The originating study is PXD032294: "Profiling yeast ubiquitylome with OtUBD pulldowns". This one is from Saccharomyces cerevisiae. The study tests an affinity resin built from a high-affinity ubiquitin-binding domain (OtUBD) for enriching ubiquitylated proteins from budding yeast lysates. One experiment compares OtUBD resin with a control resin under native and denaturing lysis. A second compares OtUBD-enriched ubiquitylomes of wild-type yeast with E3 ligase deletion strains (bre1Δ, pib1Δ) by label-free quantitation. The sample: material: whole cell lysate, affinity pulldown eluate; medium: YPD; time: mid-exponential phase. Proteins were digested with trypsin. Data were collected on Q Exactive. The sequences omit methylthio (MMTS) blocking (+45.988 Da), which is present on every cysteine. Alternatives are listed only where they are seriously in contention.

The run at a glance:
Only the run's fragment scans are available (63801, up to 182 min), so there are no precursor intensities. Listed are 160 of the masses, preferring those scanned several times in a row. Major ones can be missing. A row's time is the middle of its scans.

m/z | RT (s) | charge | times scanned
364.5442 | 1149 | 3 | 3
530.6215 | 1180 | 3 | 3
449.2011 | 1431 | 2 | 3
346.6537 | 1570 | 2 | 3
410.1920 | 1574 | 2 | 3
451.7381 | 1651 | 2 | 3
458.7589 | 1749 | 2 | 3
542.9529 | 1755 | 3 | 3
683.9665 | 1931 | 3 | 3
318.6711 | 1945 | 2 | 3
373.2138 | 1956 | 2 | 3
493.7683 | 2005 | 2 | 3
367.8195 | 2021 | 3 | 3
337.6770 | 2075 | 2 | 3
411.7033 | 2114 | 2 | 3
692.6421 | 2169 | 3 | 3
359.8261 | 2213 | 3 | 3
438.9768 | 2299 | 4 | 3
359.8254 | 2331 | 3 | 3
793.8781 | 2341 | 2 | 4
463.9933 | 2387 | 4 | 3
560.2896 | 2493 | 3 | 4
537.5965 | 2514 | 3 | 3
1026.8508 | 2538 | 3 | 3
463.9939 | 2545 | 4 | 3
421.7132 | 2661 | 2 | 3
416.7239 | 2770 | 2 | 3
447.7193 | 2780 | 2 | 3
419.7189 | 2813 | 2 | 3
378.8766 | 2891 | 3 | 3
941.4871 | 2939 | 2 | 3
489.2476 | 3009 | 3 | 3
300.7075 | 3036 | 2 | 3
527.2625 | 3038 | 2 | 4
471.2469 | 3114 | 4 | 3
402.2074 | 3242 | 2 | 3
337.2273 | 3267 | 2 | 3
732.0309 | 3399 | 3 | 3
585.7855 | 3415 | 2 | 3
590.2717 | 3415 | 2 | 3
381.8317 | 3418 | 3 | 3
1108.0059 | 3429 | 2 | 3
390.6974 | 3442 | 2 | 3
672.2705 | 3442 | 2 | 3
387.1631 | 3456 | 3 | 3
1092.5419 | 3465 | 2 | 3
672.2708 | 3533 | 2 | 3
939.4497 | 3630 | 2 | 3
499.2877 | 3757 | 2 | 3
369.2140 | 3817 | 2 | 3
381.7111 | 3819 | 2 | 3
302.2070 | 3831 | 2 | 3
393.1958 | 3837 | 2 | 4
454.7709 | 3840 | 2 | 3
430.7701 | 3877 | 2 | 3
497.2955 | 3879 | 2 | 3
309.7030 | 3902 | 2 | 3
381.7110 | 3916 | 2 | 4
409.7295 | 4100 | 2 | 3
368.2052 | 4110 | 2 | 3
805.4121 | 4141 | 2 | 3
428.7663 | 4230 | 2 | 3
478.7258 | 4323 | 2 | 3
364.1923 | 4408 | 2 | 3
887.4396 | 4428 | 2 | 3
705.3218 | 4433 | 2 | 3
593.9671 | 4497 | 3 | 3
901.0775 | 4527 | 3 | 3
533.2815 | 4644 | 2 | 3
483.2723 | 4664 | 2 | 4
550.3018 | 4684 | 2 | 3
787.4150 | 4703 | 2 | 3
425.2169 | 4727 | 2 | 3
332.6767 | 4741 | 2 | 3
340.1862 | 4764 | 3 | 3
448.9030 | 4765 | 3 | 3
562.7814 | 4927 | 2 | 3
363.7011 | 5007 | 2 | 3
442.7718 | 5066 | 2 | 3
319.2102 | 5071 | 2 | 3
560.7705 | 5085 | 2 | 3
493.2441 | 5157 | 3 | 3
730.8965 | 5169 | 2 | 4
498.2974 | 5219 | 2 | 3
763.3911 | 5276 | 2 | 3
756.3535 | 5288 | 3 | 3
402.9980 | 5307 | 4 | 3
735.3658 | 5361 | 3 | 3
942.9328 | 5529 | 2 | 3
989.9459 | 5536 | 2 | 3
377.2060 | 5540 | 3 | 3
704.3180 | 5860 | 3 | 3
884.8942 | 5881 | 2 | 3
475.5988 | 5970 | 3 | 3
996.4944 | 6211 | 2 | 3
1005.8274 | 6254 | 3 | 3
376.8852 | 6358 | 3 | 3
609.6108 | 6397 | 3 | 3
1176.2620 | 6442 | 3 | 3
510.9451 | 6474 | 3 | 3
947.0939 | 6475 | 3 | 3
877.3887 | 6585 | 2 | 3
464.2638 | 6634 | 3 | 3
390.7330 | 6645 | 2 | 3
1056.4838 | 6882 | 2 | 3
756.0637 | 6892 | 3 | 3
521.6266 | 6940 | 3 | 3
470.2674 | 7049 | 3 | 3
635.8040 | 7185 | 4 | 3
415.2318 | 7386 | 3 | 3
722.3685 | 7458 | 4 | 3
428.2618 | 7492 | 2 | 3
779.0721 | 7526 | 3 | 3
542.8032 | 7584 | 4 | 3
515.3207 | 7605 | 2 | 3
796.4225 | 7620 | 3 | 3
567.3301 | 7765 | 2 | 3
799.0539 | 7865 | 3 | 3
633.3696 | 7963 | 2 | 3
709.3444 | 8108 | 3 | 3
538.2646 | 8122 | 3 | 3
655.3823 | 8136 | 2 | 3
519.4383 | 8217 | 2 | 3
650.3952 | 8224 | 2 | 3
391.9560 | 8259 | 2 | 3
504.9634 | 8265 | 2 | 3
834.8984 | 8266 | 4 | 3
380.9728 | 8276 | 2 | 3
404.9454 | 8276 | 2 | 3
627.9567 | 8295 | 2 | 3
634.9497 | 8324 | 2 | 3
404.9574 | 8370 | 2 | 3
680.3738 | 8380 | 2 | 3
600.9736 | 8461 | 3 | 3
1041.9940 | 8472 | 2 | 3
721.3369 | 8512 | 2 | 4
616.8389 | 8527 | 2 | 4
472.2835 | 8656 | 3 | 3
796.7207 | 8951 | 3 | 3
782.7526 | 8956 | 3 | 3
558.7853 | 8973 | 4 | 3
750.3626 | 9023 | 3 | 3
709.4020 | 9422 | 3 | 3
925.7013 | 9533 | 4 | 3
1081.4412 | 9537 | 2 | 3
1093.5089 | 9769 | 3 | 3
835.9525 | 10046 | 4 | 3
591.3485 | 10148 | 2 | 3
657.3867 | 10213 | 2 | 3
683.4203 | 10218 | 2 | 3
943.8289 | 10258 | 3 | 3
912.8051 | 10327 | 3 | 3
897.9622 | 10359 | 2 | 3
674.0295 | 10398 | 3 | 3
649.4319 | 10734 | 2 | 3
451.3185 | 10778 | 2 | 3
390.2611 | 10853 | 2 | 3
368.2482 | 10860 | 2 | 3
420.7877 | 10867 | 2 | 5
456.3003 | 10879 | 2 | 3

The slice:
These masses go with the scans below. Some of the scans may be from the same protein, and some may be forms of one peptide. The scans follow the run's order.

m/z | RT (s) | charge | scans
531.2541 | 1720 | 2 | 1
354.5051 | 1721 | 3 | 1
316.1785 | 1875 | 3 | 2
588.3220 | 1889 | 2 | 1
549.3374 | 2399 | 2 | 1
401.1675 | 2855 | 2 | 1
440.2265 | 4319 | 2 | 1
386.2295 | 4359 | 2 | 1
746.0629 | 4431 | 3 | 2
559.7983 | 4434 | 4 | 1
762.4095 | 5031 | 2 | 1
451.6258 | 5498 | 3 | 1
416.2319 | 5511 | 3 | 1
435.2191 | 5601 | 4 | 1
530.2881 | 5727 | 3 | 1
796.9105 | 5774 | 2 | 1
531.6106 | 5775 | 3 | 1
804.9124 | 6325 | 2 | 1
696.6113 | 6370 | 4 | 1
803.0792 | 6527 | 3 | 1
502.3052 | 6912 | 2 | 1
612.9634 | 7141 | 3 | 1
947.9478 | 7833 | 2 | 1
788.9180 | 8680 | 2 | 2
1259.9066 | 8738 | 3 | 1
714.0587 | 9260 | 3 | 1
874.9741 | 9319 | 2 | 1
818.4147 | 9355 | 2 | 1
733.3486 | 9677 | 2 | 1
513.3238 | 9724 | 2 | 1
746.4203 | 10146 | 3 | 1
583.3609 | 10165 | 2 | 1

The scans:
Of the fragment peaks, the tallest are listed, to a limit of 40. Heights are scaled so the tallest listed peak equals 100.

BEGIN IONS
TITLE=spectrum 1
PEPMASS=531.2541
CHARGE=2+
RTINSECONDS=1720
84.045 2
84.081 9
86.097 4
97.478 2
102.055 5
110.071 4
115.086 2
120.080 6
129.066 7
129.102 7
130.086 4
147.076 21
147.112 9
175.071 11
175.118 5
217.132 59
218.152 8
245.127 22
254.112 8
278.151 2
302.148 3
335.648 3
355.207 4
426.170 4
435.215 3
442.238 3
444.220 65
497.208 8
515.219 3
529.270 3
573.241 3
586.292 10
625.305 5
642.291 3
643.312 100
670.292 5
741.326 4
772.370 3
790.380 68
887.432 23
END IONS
Fragment matches: {"147.112": "y1", "218.152": "y2", "355.207": "y3", "442.238": "y4", "529.270": "y5", "586.292": "y6", "643.312": "y7", "790.380": "y8", "887.432": "y9", "444.220": "y9^2", "175.071": "b2", "129.102": "y1-H2O", "130.086": "y1-NH3", "625.305": "y7-H2O", "772.370": "y8-H2O", "435.215": "y9-H2O^2", "254.112": "b3-H2O", "515.219": "b6-H2O", "147.076": "a2", "217.132": "int(PF-CO)", "245.127": "int(PF)", "302.148": "int(PFG)", "84.081": "immonium K-NH3", "110.071": "immonium H", "120.080": "immonium F"}
Candidates, best first: {"SSPFGGSSHAK": "very high"}
Protein: Small ribosomal subunit protein uS12A (RPS23A, P0CX29)

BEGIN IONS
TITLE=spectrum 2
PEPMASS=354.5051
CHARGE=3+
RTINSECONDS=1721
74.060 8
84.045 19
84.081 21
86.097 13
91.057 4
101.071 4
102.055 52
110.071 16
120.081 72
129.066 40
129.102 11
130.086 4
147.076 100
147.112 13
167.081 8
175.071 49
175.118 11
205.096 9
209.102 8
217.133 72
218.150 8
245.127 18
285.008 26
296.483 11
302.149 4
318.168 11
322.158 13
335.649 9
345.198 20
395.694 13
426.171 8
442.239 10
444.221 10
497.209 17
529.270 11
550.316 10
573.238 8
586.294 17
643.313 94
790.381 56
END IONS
Same neutral mass as scan 1, in a different charge state and at about the same time. Shared peaks include that scan's y1, y2, y4, y5, y6, y7, y8 and y9^2.
Fragment matches: {"147.112": "y1", "74.060": "y1^2", "218.150": "y2", "442.239": "y4", "529.270": "y5", "586.294": "y6", "643.313": "y7", "322.158": "y7^2", "790.381": "y8", "395.694": "y8^2", "444.221": "y9^2", "296.483": "y9^3", "175.071": "b2", "129.102": "y1-H2O", "130.086": "y1-NH3", "147.076": "a2", "205.096": "int(FG)", "209.102": "int(HA)", "217.133": "int(PF-CO)", "245.127": "int(PF)", "302.149": "int(PFG)", "84.081": "immonium K-NH3", "110.071": "immonium H", "120.081": "immonium F"}
Candidates, best first: {"SSPFGGSSHAK": "very high"}
Protein: Small ribosomal subunit protein uS12A (RPS23A, P0CX29)

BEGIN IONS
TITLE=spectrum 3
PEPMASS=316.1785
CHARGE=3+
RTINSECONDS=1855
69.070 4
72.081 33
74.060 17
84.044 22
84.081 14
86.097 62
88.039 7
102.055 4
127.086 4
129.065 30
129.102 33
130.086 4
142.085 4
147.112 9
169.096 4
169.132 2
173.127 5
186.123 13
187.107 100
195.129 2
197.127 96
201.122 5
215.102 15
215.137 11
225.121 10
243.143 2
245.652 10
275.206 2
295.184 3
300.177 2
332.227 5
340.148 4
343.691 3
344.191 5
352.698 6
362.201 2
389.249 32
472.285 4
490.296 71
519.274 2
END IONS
Fragment matches: {"147.112": "y1", "74.060": "y1^2", "275.206": "y2", "332.227": "y3", "389.249": "y4", "195.129": "y4^2", "490.296": "y5", "245.652": "y5^2", "295.184": "y6^2", "197.127": "y6^3", "352.698": "y7^2", "129.102": "y1-H2O", "130.086": "y1-NH3", "472.285": "y5-H2O", "343.691": "y7-H2O^2", "225.121": "b2-H2O", "340.148": "b3-H2O", "102.055": "a1", "215.137": "a2", "173.127": "int(VT-CO)", "186.123": "int(GK)", "187.107": "int(DV-CO)", "201.122": "int(VT)", "215.102": "int(DV)", "243.143": "int(GGK)", "344.191": "int(TGGK)", "72.081": "immonium V", "84.044": "immonium E-H2O", "84.081": "immonium K-NH3", "86.097": "immonium L/I", "88.039": "immonium D"}
Candidates, best first: {"EIDVTGGKK": "very high"}
Protein: Small ribosomal subunit protein eS7B (RPS7B, P48164)

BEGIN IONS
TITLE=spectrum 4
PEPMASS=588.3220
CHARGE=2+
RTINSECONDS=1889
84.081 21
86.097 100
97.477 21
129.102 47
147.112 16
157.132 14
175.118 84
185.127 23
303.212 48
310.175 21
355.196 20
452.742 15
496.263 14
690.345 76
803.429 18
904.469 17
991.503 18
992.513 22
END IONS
Fragment matches: {"175.118": "y1", "303.212": "y2", "690.345": "y6", "803.429": "y7", "904.469": "y8", "452.742": "y8^2", "991.503": "y9", "496.263": "y9^2", "185.127": "b2", "355.196": "b4-H2O", "157.132": "a2", "84.081": "immonium K-NH3", "86.097": "immonium L/I", "992.513": "y9 13C"}
Candidates, best first: {"LASTIGSQDKR": "very high"}
Protein: GTP-binding protein RHB1 (RHB1, P25378)

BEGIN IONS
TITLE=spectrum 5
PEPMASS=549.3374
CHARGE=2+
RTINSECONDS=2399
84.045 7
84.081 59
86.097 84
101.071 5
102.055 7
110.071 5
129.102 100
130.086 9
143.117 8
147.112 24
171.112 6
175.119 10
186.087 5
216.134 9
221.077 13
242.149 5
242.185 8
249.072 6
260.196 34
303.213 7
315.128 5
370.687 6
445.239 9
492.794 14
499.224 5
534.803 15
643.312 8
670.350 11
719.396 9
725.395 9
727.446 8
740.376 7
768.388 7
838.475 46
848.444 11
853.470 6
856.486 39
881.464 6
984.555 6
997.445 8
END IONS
Fragment matches: {"147.112": "y1", "260.196": "y2", "727.446": "y6", "856.486": "y7", "492.794": "y8^2", "242.185": "b2", "838.475": "b7", "129.102": "y1-H2O", "130.086": "y1-NH3", "84.045": "immonium E-H2O", "84.081": "immonium K-NH3", "86.097": "immonium L/I", "102.055": "immonium E"}
Candidates, best first: {"IKEVRPDIK": "very high"}
Protein: Long-chain-fatty-acid--CoA ligase 1 (FAA1, P30624) (or a close relative)

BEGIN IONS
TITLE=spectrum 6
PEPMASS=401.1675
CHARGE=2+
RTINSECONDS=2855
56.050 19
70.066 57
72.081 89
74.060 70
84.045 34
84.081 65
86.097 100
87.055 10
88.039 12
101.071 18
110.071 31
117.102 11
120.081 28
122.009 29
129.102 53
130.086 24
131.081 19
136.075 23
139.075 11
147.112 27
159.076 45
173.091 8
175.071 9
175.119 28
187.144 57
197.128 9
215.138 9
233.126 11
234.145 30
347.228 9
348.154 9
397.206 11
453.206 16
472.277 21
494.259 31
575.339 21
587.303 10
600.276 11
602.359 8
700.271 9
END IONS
Fragment matches: {"147.112": "y1", "234.145": "y2", "397.206": "y3", "494.259": "y4", "700.271": "y6", "159.076": "b2", "129.102": "y1-H2O", "130.086": "y1-NH3", "74.060": "a1", "131.081": "a2", "348.154": "int(PYS)", "70.066": "immonium P", "84.081": "immonium K-NH3", "136.075": "immonium Y"}
Candidates, best first: {"TGCPYSK": "very high"}
Protein: Monothiol glutaredoxin-7 (GRX7, P38068)

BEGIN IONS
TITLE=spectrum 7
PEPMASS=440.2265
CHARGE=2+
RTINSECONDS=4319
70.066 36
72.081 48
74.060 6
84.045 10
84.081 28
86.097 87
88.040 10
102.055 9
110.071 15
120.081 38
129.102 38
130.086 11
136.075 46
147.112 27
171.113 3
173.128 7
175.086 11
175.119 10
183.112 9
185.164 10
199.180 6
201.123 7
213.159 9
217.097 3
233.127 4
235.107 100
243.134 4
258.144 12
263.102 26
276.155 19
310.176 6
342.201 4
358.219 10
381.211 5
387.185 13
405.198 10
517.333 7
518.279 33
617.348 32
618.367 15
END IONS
Fragment matches: {"147.112": "y1", "276.155": "y2", "405.198": "y3", "518.279": "y4", "617.348": "y5", "263.102": "b2", "129.102": "y1-H2O", "130.086": "y1-NH3", "258.144": "y2-H2O", "387.185": "y3-H2O", "88.040": "a1", "235.107": "a2", "185.164": "int(VI-CO)", "213.159": "int(VI)", "243.134": "int(IE)", "342.201": "int(VIE)", "72.081": "immonium V", "84.045": "immonium E-H2O", "84.081": "immonium K-NH3", "86.097": "immonium L/I", "102.055": "immonium E", "120.081": "immonium F"}
Candidates, best first: {"DFVIEEK": "very high"}
Protein: N-alpha-acetyltransferase 35, NatC auxiliary subunit (MAK10, Q02197)

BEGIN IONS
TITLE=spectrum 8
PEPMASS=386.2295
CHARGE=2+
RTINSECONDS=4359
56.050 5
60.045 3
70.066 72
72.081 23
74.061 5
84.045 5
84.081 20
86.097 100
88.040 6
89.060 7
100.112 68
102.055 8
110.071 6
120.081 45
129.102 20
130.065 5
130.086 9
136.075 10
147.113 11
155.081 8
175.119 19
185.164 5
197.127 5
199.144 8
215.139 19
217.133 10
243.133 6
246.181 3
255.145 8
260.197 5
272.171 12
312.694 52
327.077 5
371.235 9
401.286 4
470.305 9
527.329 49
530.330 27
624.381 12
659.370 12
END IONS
Fragment matches: {"175.119": "y1", "272.171": "y2", "371.235": "y3", "470.305": "y4", "527.329": "y5", "624.381": "y6", "312.694": "y6^2", "255.145": "y2-NH3", "217.133": "a2", "155.081": "int(PG)", "197.127": "int(VP)", "199.144": "int(VV)", "70.066": "immonium P", "72.081": "immonium V", "120.081": "immonium F"}
Candidates, best first: {"FPGVVPR": "very high"}
Protein: Dol-P-Man:Man(7)GlcNAc(2)-PP-Dol alpha-1,6-mannosyltransferase (ALG12, P53730)

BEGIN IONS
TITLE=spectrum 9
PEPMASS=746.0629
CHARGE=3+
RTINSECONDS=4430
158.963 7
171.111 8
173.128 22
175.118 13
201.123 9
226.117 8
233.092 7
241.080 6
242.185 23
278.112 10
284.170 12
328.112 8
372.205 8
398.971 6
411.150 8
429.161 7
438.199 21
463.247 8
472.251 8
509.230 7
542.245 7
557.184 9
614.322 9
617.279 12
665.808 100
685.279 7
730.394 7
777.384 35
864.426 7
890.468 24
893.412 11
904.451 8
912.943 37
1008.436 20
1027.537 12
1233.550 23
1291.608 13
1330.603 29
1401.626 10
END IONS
Fragment matches: {"284.170": "y2", "472.251": "y4", "614.322": "y6", "777.384": "y7", "890.468": "y8", "1027.537": "y9", "912.943": "y16^2", "171.111": "b2", "730.394": "b13^2", "557.184": "int(PNDDD)", "685.279": "int(PNDDDK)"}
Candidates, best first: {"IGLKPNDDDKLHLYAATSHK": "high"}
Protein: Long-chain-fatty-acid--CoA ligase 1 (FAA1, P30624)

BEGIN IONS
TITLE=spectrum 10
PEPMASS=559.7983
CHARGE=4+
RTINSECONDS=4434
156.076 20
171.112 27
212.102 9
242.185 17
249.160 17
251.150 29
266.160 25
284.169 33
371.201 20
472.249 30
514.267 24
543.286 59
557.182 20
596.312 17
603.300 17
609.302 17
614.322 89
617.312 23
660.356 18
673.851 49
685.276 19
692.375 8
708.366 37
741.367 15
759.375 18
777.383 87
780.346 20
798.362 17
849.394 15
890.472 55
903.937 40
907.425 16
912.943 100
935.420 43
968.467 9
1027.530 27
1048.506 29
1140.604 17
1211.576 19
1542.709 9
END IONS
Same neutral mass as scan 9, at another charge and at about the same time. The peaks in common include that scan's b2, y2, y4, y6, y7, y8, y9 and y16^2.
Fragment matches: {"284.169": "y2", "371.201": "y3", "472.249": "y4", "543.286": "y5", "614.322": "y6", "777.383": "y7", "890.472": "y8", "1027.530": "y9", "514.267": "y9^2", "1140.604": "y10", "692.375": "y12^2", "912.943": "y16^2", "708.366": "y19^3", "171.112": "b2", "968.467": "b9", "673.851": "b12^2", "266.160": "y2-H2O", "596.312": "y6-H2O", "759.375": "y7-H2O", "741.367": "y13-NH3^2", "903.937": "y16-H2O^2", "212.102": "int(PN)", "242.185": "int(LK)", "251.150": "int(LH)", "557.182": "int(PNDDD)", "685.276": "int(PNDDDK)"}
Candidates, best first: {"IGLKPNDDDKLHLYAATSHK": "very high"}
Protein: Long-chain-fatty-acid--CoA ligase 1 (FAA1, P30624)

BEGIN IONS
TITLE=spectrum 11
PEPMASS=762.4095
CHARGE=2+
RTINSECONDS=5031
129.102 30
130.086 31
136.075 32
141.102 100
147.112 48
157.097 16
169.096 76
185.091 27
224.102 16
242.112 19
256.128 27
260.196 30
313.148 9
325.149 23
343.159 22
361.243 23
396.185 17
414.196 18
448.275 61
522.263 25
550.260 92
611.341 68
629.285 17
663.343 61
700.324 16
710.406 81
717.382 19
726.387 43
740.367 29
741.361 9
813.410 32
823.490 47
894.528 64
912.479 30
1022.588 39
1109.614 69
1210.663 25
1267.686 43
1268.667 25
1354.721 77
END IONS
Fragment matches: none made
Candidates, best first: unknown

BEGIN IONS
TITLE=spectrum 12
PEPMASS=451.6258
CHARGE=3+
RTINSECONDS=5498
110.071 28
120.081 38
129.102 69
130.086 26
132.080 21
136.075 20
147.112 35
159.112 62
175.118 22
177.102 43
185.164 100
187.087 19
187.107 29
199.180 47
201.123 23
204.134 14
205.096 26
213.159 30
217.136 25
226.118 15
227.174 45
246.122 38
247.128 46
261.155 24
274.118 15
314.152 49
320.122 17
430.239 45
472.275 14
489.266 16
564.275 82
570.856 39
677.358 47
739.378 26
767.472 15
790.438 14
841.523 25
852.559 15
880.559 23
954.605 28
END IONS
Fragment matches: {"147.112": "y1", "261.155": "y2", "841.523": "y7", "954.605": "y8", "570.856": "y10^2", "213.159": "b2", "129.102": "y1-H2O", "130.086": "y1-NH3", "185.164": "a2"}
Candidates, best first: {"LVSVITRPIINK": "high"}
Protein: GPI inositol-deacylase (BST1, P43571)

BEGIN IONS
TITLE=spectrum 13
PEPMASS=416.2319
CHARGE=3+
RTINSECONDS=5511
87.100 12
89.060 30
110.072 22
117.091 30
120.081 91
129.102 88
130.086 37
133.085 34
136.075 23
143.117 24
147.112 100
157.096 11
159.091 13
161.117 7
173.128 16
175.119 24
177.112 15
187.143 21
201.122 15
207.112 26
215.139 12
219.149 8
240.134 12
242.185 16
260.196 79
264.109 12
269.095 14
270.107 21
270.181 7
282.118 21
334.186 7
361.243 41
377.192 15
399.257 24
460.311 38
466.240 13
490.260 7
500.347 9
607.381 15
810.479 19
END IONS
Fragment matches: {"147.112": "y1", "260.196": "y2", "361.243": "y3", "460.311": "y4", "607.381": "y5", "282.118": "b3", "466.240": "b5", "129.102": "y1-H2O", "130.086": "y1-NH3", "242.185": "y2-H2O", "264.109": "b3-H2O", "377.192": "b4-H2O", "173.128": "int(SI-CO)", "187.143": "int(TL-CO)", "201.122": "int(SI)", "215.139": "int(TL)", "110.072": "immonium H", "120.081": "immonium F"}
Candidates, best first: {"GHSIASSFVTLK": "very high"}
Protein: Glycerophosphocholine phosphodiesterase GDE1 (GDE1, Q02979)

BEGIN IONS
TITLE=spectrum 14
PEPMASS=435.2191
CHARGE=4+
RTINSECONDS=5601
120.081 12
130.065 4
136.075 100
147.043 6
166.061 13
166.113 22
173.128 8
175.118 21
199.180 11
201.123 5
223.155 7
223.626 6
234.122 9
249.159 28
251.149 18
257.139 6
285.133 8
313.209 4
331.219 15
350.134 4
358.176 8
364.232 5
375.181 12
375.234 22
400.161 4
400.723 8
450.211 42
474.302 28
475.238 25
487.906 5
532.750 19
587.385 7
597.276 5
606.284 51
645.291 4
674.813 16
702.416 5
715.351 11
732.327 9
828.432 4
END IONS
Fragment matches: {"175.118": "y1", "331.219": "y2", "166.113": "y2^2", "223.626": "y3^2", "375.181": "y6^2", "475.238": "y8^2", "532.750": "y9^2", "606.284": "y10^2", "674.813": "y11^2", "450.211": "y11^3", "487.906": "y12^3", "313.209": "y2-H2O", "645.291": "y5-NH3", "732.327": "y6-NH3", "597.276": "y10-H2O^2", "249.159": "a2", "173.128": "int(SI-CO)", "201.123": "int(SI)", "223.155": "int(IH-CO)", "251.149": "int(IH)", "257.139": "int(HF-CO)", "285.133": "int(HF)", "350.134": "int(FDS)", "364.232": "int(IIH)", "400.161": "int(HFD)", "120.081": "immonium F", "136.075": "immonium Y"}
Candidates, best first: {"YIIHFDSISSEDRR": "very high"}
Protein: Long-chain-fatty-acid--CoA ligase 1 (FAA1, P30624)

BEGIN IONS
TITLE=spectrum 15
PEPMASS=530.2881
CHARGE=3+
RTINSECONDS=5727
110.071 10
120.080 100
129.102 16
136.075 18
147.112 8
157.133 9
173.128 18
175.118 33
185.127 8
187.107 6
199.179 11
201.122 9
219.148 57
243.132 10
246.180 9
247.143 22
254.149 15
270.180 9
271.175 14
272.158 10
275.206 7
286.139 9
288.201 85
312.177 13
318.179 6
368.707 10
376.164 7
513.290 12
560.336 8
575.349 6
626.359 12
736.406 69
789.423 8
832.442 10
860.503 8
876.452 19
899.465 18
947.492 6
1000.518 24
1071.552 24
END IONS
Fragment matches: {"175.118": "y1", "736.406": "y6", "368.707": "y6^2", "899.465": "y7", "1000.518": "y8", "1071.552": "y9", "247.143": "b2", "318.179": "b3", "219.148": "a2", "157.133": "int(IA-CO)", "173.128": "int(SI-CO)", "185.127": "int(IA)", "201.122": "int(SI)", "254.149": "int(ASI-H2O)", "272.158": "int(ASI)", "110.071": "immonium H", "120.080": "immonium F", "136.075": "immonium Y"}
Candidates, best first: {"FVASIATYPHEVVR": "very high"}
Protein: Mitochondrial pyrimidine nucleotide transporter RIM2 (RIM2, P38127)

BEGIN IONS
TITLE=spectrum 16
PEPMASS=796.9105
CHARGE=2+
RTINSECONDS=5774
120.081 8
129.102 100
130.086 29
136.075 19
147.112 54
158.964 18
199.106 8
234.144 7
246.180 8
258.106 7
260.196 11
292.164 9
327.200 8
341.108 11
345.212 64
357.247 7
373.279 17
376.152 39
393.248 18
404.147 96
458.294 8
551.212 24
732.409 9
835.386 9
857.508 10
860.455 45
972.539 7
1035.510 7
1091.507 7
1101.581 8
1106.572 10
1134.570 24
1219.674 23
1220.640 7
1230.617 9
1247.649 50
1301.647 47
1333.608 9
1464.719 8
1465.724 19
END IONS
Fragment matches: {"147.112": "y1", "260.196": "y2", "373.279": "y3", "857.508": "y7", "972.539": "y8", "1101.581": "y9", "1230.617": "y10", "1301.647": "y11", "1464.719": "y12", "292.164": "b2", "1091.507": "b9", "1333.608": "b11", "129.102": "y1-H2O", "130.086": "y1-NH3", "136.075": "immonium Y"}
Candidates, best first: {"KYAEEDQVQELLK": "very high"}
Protein: 26S proteasome regulatory subunit RPN3 (RPN3, P40016)

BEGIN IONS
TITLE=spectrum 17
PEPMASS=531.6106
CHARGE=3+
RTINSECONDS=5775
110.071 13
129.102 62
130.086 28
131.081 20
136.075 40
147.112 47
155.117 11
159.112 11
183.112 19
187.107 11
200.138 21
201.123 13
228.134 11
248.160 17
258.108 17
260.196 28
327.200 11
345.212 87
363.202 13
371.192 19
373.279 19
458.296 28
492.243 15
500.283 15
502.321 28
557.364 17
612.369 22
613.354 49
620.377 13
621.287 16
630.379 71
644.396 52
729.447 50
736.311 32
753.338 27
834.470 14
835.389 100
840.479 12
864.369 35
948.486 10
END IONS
The same neutral mass as scan 16, in a different charge state and at about the same time. Shared peaks include scan 16's y1, y2 and y3.
Fragment matches: {"147.112": "y1", "260.196": "y2", "373.279": "y3", "502.321": "y4", "630.379": "y5", "729.447": "y6", "363.202": "b3", "492.243": "b4", "621.287": "b5", "736.311": "b6", "864.369": "b7", "129.102": "y1-H2O", "130.086": "y1-NH3", "612.369": "y5-H2O", "613.354": "y5-NH3", "840.479": "y7-NH3", "200.138": "int(QV-CO)", "228.134": "int(QV)", "258.108": "int(QE)", "371.192": "int(QEL)", "136.075": "immonium Y"}
Candidates, best first: {"KYAEEDQVQELLK": "very high"}
Protein: 26S proteasome regulatory subunit RPN3 (RPN3, P40016)

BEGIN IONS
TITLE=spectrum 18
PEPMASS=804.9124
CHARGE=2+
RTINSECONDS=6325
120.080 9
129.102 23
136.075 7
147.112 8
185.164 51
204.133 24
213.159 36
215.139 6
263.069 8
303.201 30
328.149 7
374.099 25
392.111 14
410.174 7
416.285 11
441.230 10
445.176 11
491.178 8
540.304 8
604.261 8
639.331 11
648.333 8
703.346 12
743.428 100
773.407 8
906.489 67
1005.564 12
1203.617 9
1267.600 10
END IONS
Fragment matches: none made
Candidates, best first: unknown

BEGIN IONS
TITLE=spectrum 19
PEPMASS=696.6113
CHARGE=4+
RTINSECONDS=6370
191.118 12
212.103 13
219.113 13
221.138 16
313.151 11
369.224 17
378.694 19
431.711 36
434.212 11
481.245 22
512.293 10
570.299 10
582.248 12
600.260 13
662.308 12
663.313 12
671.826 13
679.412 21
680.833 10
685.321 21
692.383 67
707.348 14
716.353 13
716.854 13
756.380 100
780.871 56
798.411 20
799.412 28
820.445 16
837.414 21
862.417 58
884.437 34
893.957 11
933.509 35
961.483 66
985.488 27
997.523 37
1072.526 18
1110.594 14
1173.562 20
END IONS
Fragment matches: {"512.293": "y4", "756.380": "y6", "378.694": "y6^2", "884.437": "y7", "997.523": "y8", "862.417": "b7", "431.711": "b7^2", "961.483": "b8", "481.245": "b8^2", "680.833": "b12^2", "716.353": "b13^2", "780.871": "b14^2", "837.414": "b15^2", "893.957": "b16^2", "692.383": "y6-CH4SO", "820.445": "y7-CH4SO", "434.212": "y7-NH3^2", "671.826": "b12-H2O^2", "707.348": "b13-H2O^2", "212.103": "int(PN)", "313.151": "int(PNT)", "600.260": "int(PNTSAE)", "716.854": "b13^2 13C"}
Candidates, best first: {"HNRPEVEVPNTSAELLLQPM[+15.9949]HISR": "high"}
Protein: Actin-related protein 2/3 complex subunit 4 (ARC19, P33204)

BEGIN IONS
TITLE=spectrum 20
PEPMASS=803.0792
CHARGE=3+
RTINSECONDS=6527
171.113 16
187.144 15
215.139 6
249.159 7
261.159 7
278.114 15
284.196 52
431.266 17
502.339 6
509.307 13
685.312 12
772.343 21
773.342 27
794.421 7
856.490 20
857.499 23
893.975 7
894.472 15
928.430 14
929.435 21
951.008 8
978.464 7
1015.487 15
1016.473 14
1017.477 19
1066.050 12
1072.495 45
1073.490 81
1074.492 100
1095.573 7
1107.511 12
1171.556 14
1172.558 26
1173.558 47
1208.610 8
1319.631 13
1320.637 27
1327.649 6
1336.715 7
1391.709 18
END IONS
Fragment matches: {"509.307": "y4", "1208.610": "y10", "1336.715": "y11", "893.975": "y15^2", "278.114": "b3", "894.472": "y15^2 13C"}
Candidates, best first: {"GGYTEIAELHKNDELLDSFKK": "high"}
Protein: Monothiol glutaredoxin-7 (GRX7, P38068)

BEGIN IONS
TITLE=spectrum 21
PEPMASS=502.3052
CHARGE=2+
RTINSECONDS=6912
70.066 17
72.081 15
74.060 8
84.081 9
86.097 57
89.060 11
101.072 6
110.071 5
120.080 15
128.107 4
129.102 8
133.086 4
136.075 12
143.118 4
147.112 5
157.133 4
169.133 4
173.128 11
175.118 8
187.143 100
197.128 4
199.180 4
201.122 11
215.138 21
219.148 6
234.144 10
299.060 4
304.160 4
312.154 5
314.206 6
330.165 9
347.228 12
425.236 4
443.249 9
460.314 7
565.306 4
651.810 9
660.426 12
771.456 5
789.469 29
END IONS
Fragment matches: {"147.112": "y1", "234.144": "y2", "347.228": "y3", "460.314": "y4", "660.426": "y6", "789.469": "y7", "215.138": "b2", "129.102": "y1-H2O", "771.456": "y7-H2O", "197.128": "b2-H2O", "74.060": "a1", "187.143": "a2", "173.128": "int(SL-CO)", "201.122": "int(SL)", "312.154": "int(LES-H2O)", "314.206": "int(SLI)", "330.165": "int(LES)", "443.249": "int(LESL)", "84.081": "immonium K-NH3", "86.097": "immonium L/I"}
Candidates, best first: {"TLESLILSK": "very high"}
Protein: Cargo-transport protein YPP1 (YPP1, P46951)

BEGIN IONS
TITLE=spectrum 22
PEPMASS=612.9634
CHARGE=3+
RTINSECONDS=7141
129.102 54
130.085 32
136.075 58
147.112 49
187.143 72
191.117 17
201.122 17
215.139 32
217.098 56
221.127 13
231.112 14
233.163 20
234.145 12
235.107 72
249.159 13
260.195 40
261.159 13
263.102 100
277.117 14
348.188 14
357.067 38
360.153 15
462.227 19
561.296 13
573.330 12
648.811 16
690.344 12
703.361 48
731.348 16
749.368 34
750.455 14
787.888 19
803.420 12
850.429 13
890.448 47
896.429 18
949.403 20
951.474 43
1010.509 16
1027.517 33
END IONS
Fragment matches: {"147.112": "y1", "234.145": "y2", "348.188": "y3", "462.227": "y4", "561.296": "y5", "690.344": "y6", "803.420": "y7", "890.448": "y8", "1027.517": "y9", "731.348": "y13^2", "787.888": "y14^2", "263.102": "b2", "129.102": "y1-H2O", "130.085": "y1-NH3", "648.811": "y12-H2O^2", "235.107": "a2", "201.122": "int(SL)", "233.163": "int(LF-CO)", "261.159": "int(LF)", "277.117": "int(FE)"}
Candidates, best first: {"FDLFEGTHSLEVNNSK": "very high"}
Protein: N-alpha-acetyltransferase 35, NatC auxiliary subunit (MAK10, Q02197)

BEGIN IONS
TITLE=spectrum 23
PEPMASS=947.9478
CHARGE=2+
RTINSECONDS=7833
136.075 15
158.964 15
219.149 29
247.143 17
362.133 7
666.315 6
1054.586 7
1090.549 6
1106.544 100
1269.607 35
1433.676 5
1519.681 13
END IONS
Fragment matches: {"666.315": "y5", "1106.544": "y9", "1269.607": "y10", "247.143": "b2", "219.149": "a2", "136.075": "immonium Y"}
Candidates, best first: {"FVESYYPTIENEFTR": "high"}
Protein: GTP-binding protein RHB1 (RHB1, P25378)

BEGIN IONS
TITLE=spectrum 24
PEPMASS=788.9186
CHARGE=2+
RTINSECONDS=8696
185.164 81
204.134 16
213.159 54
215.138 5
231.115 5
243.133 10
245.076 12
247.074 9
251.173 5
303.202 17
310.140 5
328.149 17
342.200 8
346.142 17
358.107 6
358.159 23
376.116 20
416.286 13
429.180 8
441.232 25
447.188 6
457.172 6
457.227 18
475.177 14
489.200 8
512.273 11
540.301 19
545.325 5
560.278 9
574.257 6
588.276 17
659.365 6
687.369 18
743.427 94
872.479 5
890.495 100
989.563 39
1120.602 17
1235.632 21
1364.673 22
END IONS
Fragment matches: {"204.134": "y2", "303.202": "y3", "416.286": "y4", "545.325": "y5", "743.427": "y7", "890.495": "y8", "989.563": "y9", "1120.602": "y10", "1235.632": "y11", "1364.673": "y12", "213.159": "b2", "342.200": "b3", "457.227": "b4", "872.479": "y8-H2O", "185.164": "a2", "215.138": "int(LE-CO)", "231.115": "int(MV)", "243.133": "int(LE)", "245.076": "int(ED)", "247.074": "int(DM)", "310.140": "int(PTE-H2O)", "328.149": "int(PTE)", "346.142": "int(DMV)", "358.107": "int(EDM-H2O)", "358.159": "int(LED)", "376.116": "int(EDM)", "441.232": "int(PTEI)", "489.200": "int(LEDM)", "540.301": "int(PTEIV)"}
Candidates, best first: {"VLEDMVFPTEIVGK": "very high"}
Protein: Small ribosomal subunit protein eS7B (RPS7B, P48164)

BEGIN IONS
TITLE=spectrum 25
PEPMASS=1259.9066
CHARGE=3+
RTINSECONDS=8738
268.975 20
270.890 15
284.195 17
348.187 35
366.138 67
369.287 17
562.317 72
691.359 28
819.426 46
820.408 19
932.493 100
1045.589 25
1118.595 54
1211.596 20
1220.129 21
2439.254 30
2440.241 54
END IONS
Fragment matches: none made
Candidates, best first: none found

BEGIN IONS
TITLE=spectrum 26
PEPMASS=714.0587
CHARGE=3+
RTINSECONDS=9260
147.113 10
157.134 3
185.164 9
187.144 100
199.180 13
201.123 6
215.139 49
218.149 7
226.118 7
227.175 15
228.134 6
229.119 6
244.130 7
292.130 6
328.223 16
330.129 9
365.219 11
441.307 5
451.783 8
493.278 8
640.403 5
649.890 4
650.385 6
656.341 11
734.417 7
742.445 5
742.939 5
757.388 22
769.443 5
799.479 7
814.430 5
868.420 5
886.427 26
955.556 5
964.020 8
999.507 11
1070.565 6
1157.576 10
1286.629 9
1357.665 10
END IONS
Fragment matches: {"147.113": "y1", "218.149": "y2", "365.219": "y3", "493.278": "y4", "656.341": "y5", "757.388": "y6", "886.427": "y7", "999.507": "y8", "1070.565": "y9", "1157.576": "y10", "1286.629": "y11", "1357.665": "y12", "215.139": "b2", "328.223": "b3", "441.307": "b4", "201.123": "y2-NH3", "868.420": "y7-H2O", "187.144": "a2", "199.180": "int(IL-CO)", "227.175": "int(IL)", "244.130": "int(DK)", "292.130": "int(YQ)"}
Candidates, best first: {"TILLVDKAESALETYQFAK": "very high"}
Protein: N-alpha-acetyltransferase 35, NatC auxiliary subunit (MAK10, Q02197)

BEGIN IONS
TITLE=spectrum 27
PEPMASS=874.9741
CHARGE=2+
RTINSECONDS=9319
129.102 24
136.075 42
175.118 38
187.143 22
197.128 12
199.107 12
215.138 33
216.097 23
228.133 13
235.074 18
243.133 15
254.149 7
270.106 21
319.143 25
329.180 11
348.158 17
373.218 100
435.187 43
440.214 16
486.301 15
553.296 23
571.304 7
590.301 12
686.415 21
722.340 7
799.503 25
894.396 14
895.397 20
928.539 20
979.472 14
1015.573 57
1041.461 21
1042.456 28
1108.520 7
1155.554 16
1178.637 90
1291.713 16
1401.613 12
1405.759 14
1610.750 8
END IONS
Fragment matches: {"175.118": "y1", "373.218": "y3", "486.301": "y4", "686.415": "y6", "799.503": "y7", "928.539": "y8", "1015.573": "y9", "1178.637": "y10", "1291.713": "y11", "1405.759": "y12", "243.133": "b2", "571.304": "b5", "440.214": "b4-H2O", "553.296": "b5-H2O", "215.138": "a2", "199.107": "int(PT)", "216.097": "int(TN)", "228.133": "int(NL)", "329.180": "int(LTN)", "136.075": "immonium Y"}
Candidates, best first: {"ELTNLYSELSLIPTR": "very high"}
Protein: Glycerophosphocholine phosphodiesterase GDE1 (GDE1, Q02979)

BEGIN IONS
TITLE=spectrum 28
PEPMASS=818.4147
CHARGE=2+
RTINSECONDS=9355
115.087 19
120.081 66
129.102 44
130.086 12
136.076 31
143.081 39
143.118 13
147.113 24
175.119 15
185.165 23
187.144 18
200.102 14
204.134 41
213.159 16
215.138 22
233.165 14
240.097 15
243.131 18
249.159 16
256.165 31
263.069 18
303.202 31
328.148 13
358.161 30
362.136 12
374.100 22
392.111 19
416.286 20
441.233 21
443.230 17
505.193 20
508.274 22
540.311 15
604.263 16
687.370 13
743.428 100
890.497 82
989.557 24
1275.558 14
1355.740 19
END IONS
Relative to scan 24, this peptide measures about 58.99 Da heavier. The peaks in common include scan 24's y2, y3, y4, y7, y8 and y9.
Fragment matches: {"147.113": "y1", "204.134": "y2", "303.202": "y3", "416.286": "y4", "743.428": "y7", "890.497": "y8", "989.557": "y9", "143.081": "b1", "256.165": "b2", "129.102": "y1-H2O", "130.086": "y1-NH3", "115.087": "a1", "185.165": "int(IV-CO)", "213.159": "int(IV)", "215.138": "int(LE-CO)", "243.131": "int(LE)", "263.069": "int(DM[+15.9949])", "328.148": "int(PTE)", "358.161": "int(LED)", "362.136": "int(DM[+15.9949]V)", "374.100": "int(EDM[+15.9949]-H2O)", "392.111": "int(EDM[+15.9949])", "441.233": "int(PTEI)", "505.193": "int(LEDM[+15.9949])", "120.081": "immonium F"}
Candidates, best first: {"[+43.0058]-VLEDM[+15.9949]VFPTEIVGK": "high"}
Protein: Small ribosomal subunit protein eS7B (RPS7B, P48164)

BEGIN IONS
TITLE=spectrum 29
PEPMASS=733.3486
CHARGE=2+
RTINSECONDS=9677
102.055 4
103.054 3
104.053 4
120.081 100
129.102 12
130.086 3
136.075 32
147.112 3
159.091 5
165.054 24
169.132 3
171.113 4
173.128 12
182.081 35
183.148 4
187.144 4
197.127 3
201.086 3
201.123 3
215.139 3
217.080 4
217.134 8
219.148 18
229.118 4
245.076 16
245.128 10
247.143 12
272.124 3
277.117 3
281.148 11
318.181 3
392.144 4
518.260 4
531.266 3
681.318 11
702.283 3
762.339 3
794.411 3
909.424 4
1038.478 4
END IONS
Fragment matches: {"182.081": "y1", "281.148": "y2", "247.143": "b2", "318.181": "b3", "518.260": "b5", "681.318": "b6", "794.411": "b7", "909.424": "b8", "1038.478": "b9", "219.148": "a2", "171.113": "int(VA)", "201.086": "int(AE)", "201.123": "int(LD-CO)", "217.080": "int(DE-CO)", "229.118": "int(LD)", "245.076": "int(DE)", "272.124": "int(AEA)", "277.117": "int(EF)", "392.144": "int(DEF)", "102.055": "immonium E", "120.081": "immonium F", "136.075": "immonium Y"}
Candidates, best first: {"FVAEAYLDEFVY": "very high"}
Protein: Actin-related protein 2/3 complex subunit 4 (ARC19, P33204)

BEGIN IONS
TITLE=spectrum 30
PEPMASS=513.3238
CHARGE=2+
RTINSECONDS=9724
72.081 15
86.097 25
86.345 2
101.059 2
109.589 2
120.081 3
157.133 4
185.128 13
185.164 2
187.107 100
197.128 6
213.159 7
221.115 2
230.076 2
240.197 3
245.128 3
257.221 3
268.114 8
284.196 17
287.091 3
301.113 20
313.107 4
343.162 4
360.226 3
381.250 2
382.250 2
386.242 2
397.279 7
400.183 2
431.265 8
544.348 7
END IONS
Fragment matches: {"187.107": "y2", "185.128": "b2", "284.196": "b3", "397.279": "b4", "544.348": "b5", "157.133": "a2", "185.164": "int(LV-CO)", "197.128": "int(VP)", "213.159": "int(LV)", "360.226": "int(VLF)", "72.081": "immonium V", "86.097": "immonium L/I", "120.081": "immonium F"}
Candidates, best first: {"ALVLFVPVPA": "very high"}
Protein: Small ribosomal subunit protein eS7B (RPS7B, P48164)

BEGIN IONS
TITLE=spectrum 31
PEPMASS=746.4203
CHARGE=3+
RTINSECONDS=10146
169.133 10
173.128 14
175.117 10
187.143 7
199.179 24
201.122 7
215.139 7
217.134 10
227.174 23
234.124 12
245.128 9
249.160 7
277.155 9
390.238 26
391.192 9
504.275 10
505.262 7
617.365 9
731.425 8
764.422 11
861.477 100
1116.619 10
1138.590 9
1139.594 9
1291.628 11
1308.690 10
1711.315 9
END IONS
Fragment matches: {"175.117": "y1", "391.192": "y3", "504.275": "y4", "617.365": "y5", "764.422": "y6", "861.477": "y7", "1138.590": "y9", "1308.690": "y11", "227.174": "b2", "390.238": "b3", "731.425": "b6", "199.179": "a2", "173.128": "int(LS-CO)", "201.122": "int(LS)", "217.134": "int(PF-CO)", "245.128": "int(PF)", "249.160": "int(LY-CO)", "277.155": "int(LY)", "505.262": "int(YLLD)", "1139.594": "y9 13C"}
Candidates, best first: {"ILYLLDPVGLNYPFLLSER at M+2": "very high"}
Protein: GPI inositol-deacylase (BST1, P43571)

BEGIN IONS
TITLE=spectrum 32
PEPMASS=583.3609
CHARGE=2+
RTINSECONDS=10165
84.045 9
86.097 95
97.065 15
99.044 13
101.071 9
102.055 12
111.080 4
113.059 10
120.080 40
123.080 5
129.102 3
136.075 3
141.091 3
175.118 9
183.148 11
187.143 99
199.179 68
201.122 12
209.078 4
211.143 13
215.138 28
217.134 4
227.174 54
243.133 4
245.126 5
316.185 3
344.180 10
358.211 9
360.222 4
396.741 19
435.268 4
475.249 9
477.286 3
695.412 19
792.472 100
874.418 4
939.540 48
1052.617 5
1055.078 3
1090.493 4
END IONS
Fragment matches: {"175.118": "y1", "435.268": "y3", "695.412": "y5", "792.472": "y6", "396.741": "y6^2", "939.540": "y7", "1052.617": "y8", "227.174": "b2", "199.179": "a2", "183.148": "int(PL-CO)", "211.143": "int(PL)", "217.134": "int(FP-CO)", "245.126": "int(FP)", "358.211": "int(LFP)", "86.097": "immonium L/I", "120.080": "immonium F"}
Candidates, best first: {"ILFPLFFIR": "very high"}
Protein: N-alpha-acetyltransferase 35, NatC auxiliary subunit (MAK10, Q02197)

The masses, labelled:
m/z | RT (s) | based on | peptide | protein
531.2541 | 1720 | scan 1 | SSPFGGSSHAK | RPS23A
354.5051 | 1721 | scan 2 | SSPFGGSSHAK | RPS23A
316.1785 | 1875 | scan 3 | EIDVTGGKK | RPS7B
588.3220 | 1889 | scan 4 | LASTIGSQDKR | RHB1
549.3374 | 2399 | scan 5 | IKEVRPDIK | FAA1 (or a close relative)
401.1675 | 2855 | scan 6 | TGCPYSK | GRX7
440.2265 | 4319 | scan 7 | DFVIEEK | MAK10
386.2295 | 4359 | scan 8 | FPGVVPR | ALG12
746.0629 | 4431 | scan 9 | IGLKPNDDDKLHLYAATSHK | FAA1
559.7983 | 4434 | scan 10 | IGLKPNDDDKLHLYAATSHK | FAA1
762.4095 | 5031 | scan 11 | unassigned | -
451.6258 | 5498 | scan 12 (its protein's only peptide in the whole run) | LVSVITRPIINK | BST1 (rests on one peptide)
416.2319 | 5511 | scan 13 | GHSIASSFVTLK | GDE1
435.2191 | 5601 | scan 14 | YIIHFDSISSEDRR | FAA1
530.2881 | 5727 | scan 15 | FVASIATYPHEVVR | RIM2
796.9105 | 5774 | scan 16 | KYAEEDQVQELLK | RPN3
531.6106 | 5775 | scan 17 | KYAEEDQVQELLK | RPN3
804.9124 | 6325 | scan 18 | unassigned | -
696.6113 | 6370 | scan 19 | HNRPEVEVPNTSAELLLQPM[+15.9949]HISR | ARC19
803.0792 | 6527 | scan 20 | GGYTEIAELHKNDELLDSFKK | GRX7
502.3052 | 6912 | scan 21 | TLESLILSK | YPP1
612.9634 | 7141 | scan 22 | FDLFEGTHSLEVNNSK | MAK10
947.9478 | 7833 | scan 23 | FVESYYPTIENEFTR | RHB1
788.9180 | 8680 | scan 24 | VLEDMVFPTEIVGK | RPS7B
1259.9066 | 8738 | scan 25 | unassigned | -
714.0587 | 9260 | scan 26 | TILLVDKAESALETYQFAK | MAK10
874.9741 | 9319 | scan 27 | ELTNLYSELSLIPTR | GDE1
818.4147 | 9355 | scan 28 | [+43.0058]-VLEDM[+15.9949]VFPTEIVGK | RPS7B
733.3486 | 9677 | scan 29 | FVAEAYLDEFVY | ARC19
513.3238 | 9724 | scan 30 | ALVLFVPVPA | RPS7B
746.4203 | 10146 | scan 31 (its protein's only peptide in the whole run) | ILYLLDPVGLNYPFLLSER at M+2 | BST1 (rests on one peptide)
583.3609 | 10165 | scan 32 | ILFPLFFIR | MAK10

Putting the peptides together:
- Scans 3, 24, 28 and 30: 3 peptides of Small ribosomal subunit protein eS7B (RPS7B, P48164). These scans cover residues 48-66 and 125-138 of its 190 residues.
- Scans 4 and 23: 2 peptides of GTP-binding protein RHB1 (RHB1, P25378). These scans cover residues 41-55 and 152-162 of its 209 residues.
- Scans 5, 9, 10 and 14: 3 peptides of Long-chain-fatty-acid--CoA ligase 1 (FAA1, P30624). These scans cover residues 119-138, 199-212 and 228-236 of its 700 residues. 1 of the peptides could also come from a close relative.
- Scans 6 and 20: 2 peptides of Monothiol glutaredoxin-7 (GRX7, P38068). These scans cover residues 106-112 and 166-186 of its 203 residues.
- Scans 7, 22, 26 and 32: 4 peptides of N-alpha-acetyltransferase 35, NatC auxiliary subunit (MAK10, Q02197). These scans cover residues 44-59, 307-325, 339-347 and 610-616 of its 733 residues.
- Scans 12 and 31: 2 peptides of GPI inositol-deacylase (BST1, P43571). These scans cover residues 6-17 and 772-790 of its 1029 residues.
- Scans 13 and 27: 2 peptides of Glycerophosphocholine phosphodiesterase GDE1 (GDE1, Q02979). These scans cover residues 286-300 and 1034-1045 of its 1223 residues.
- Scans 19 and 29: 2 peptides of Actin-related protein 2/3 complex subunit 4 (ARC19, P33204). These scans cover residues 33-56 and 160-171 of its 171 residues.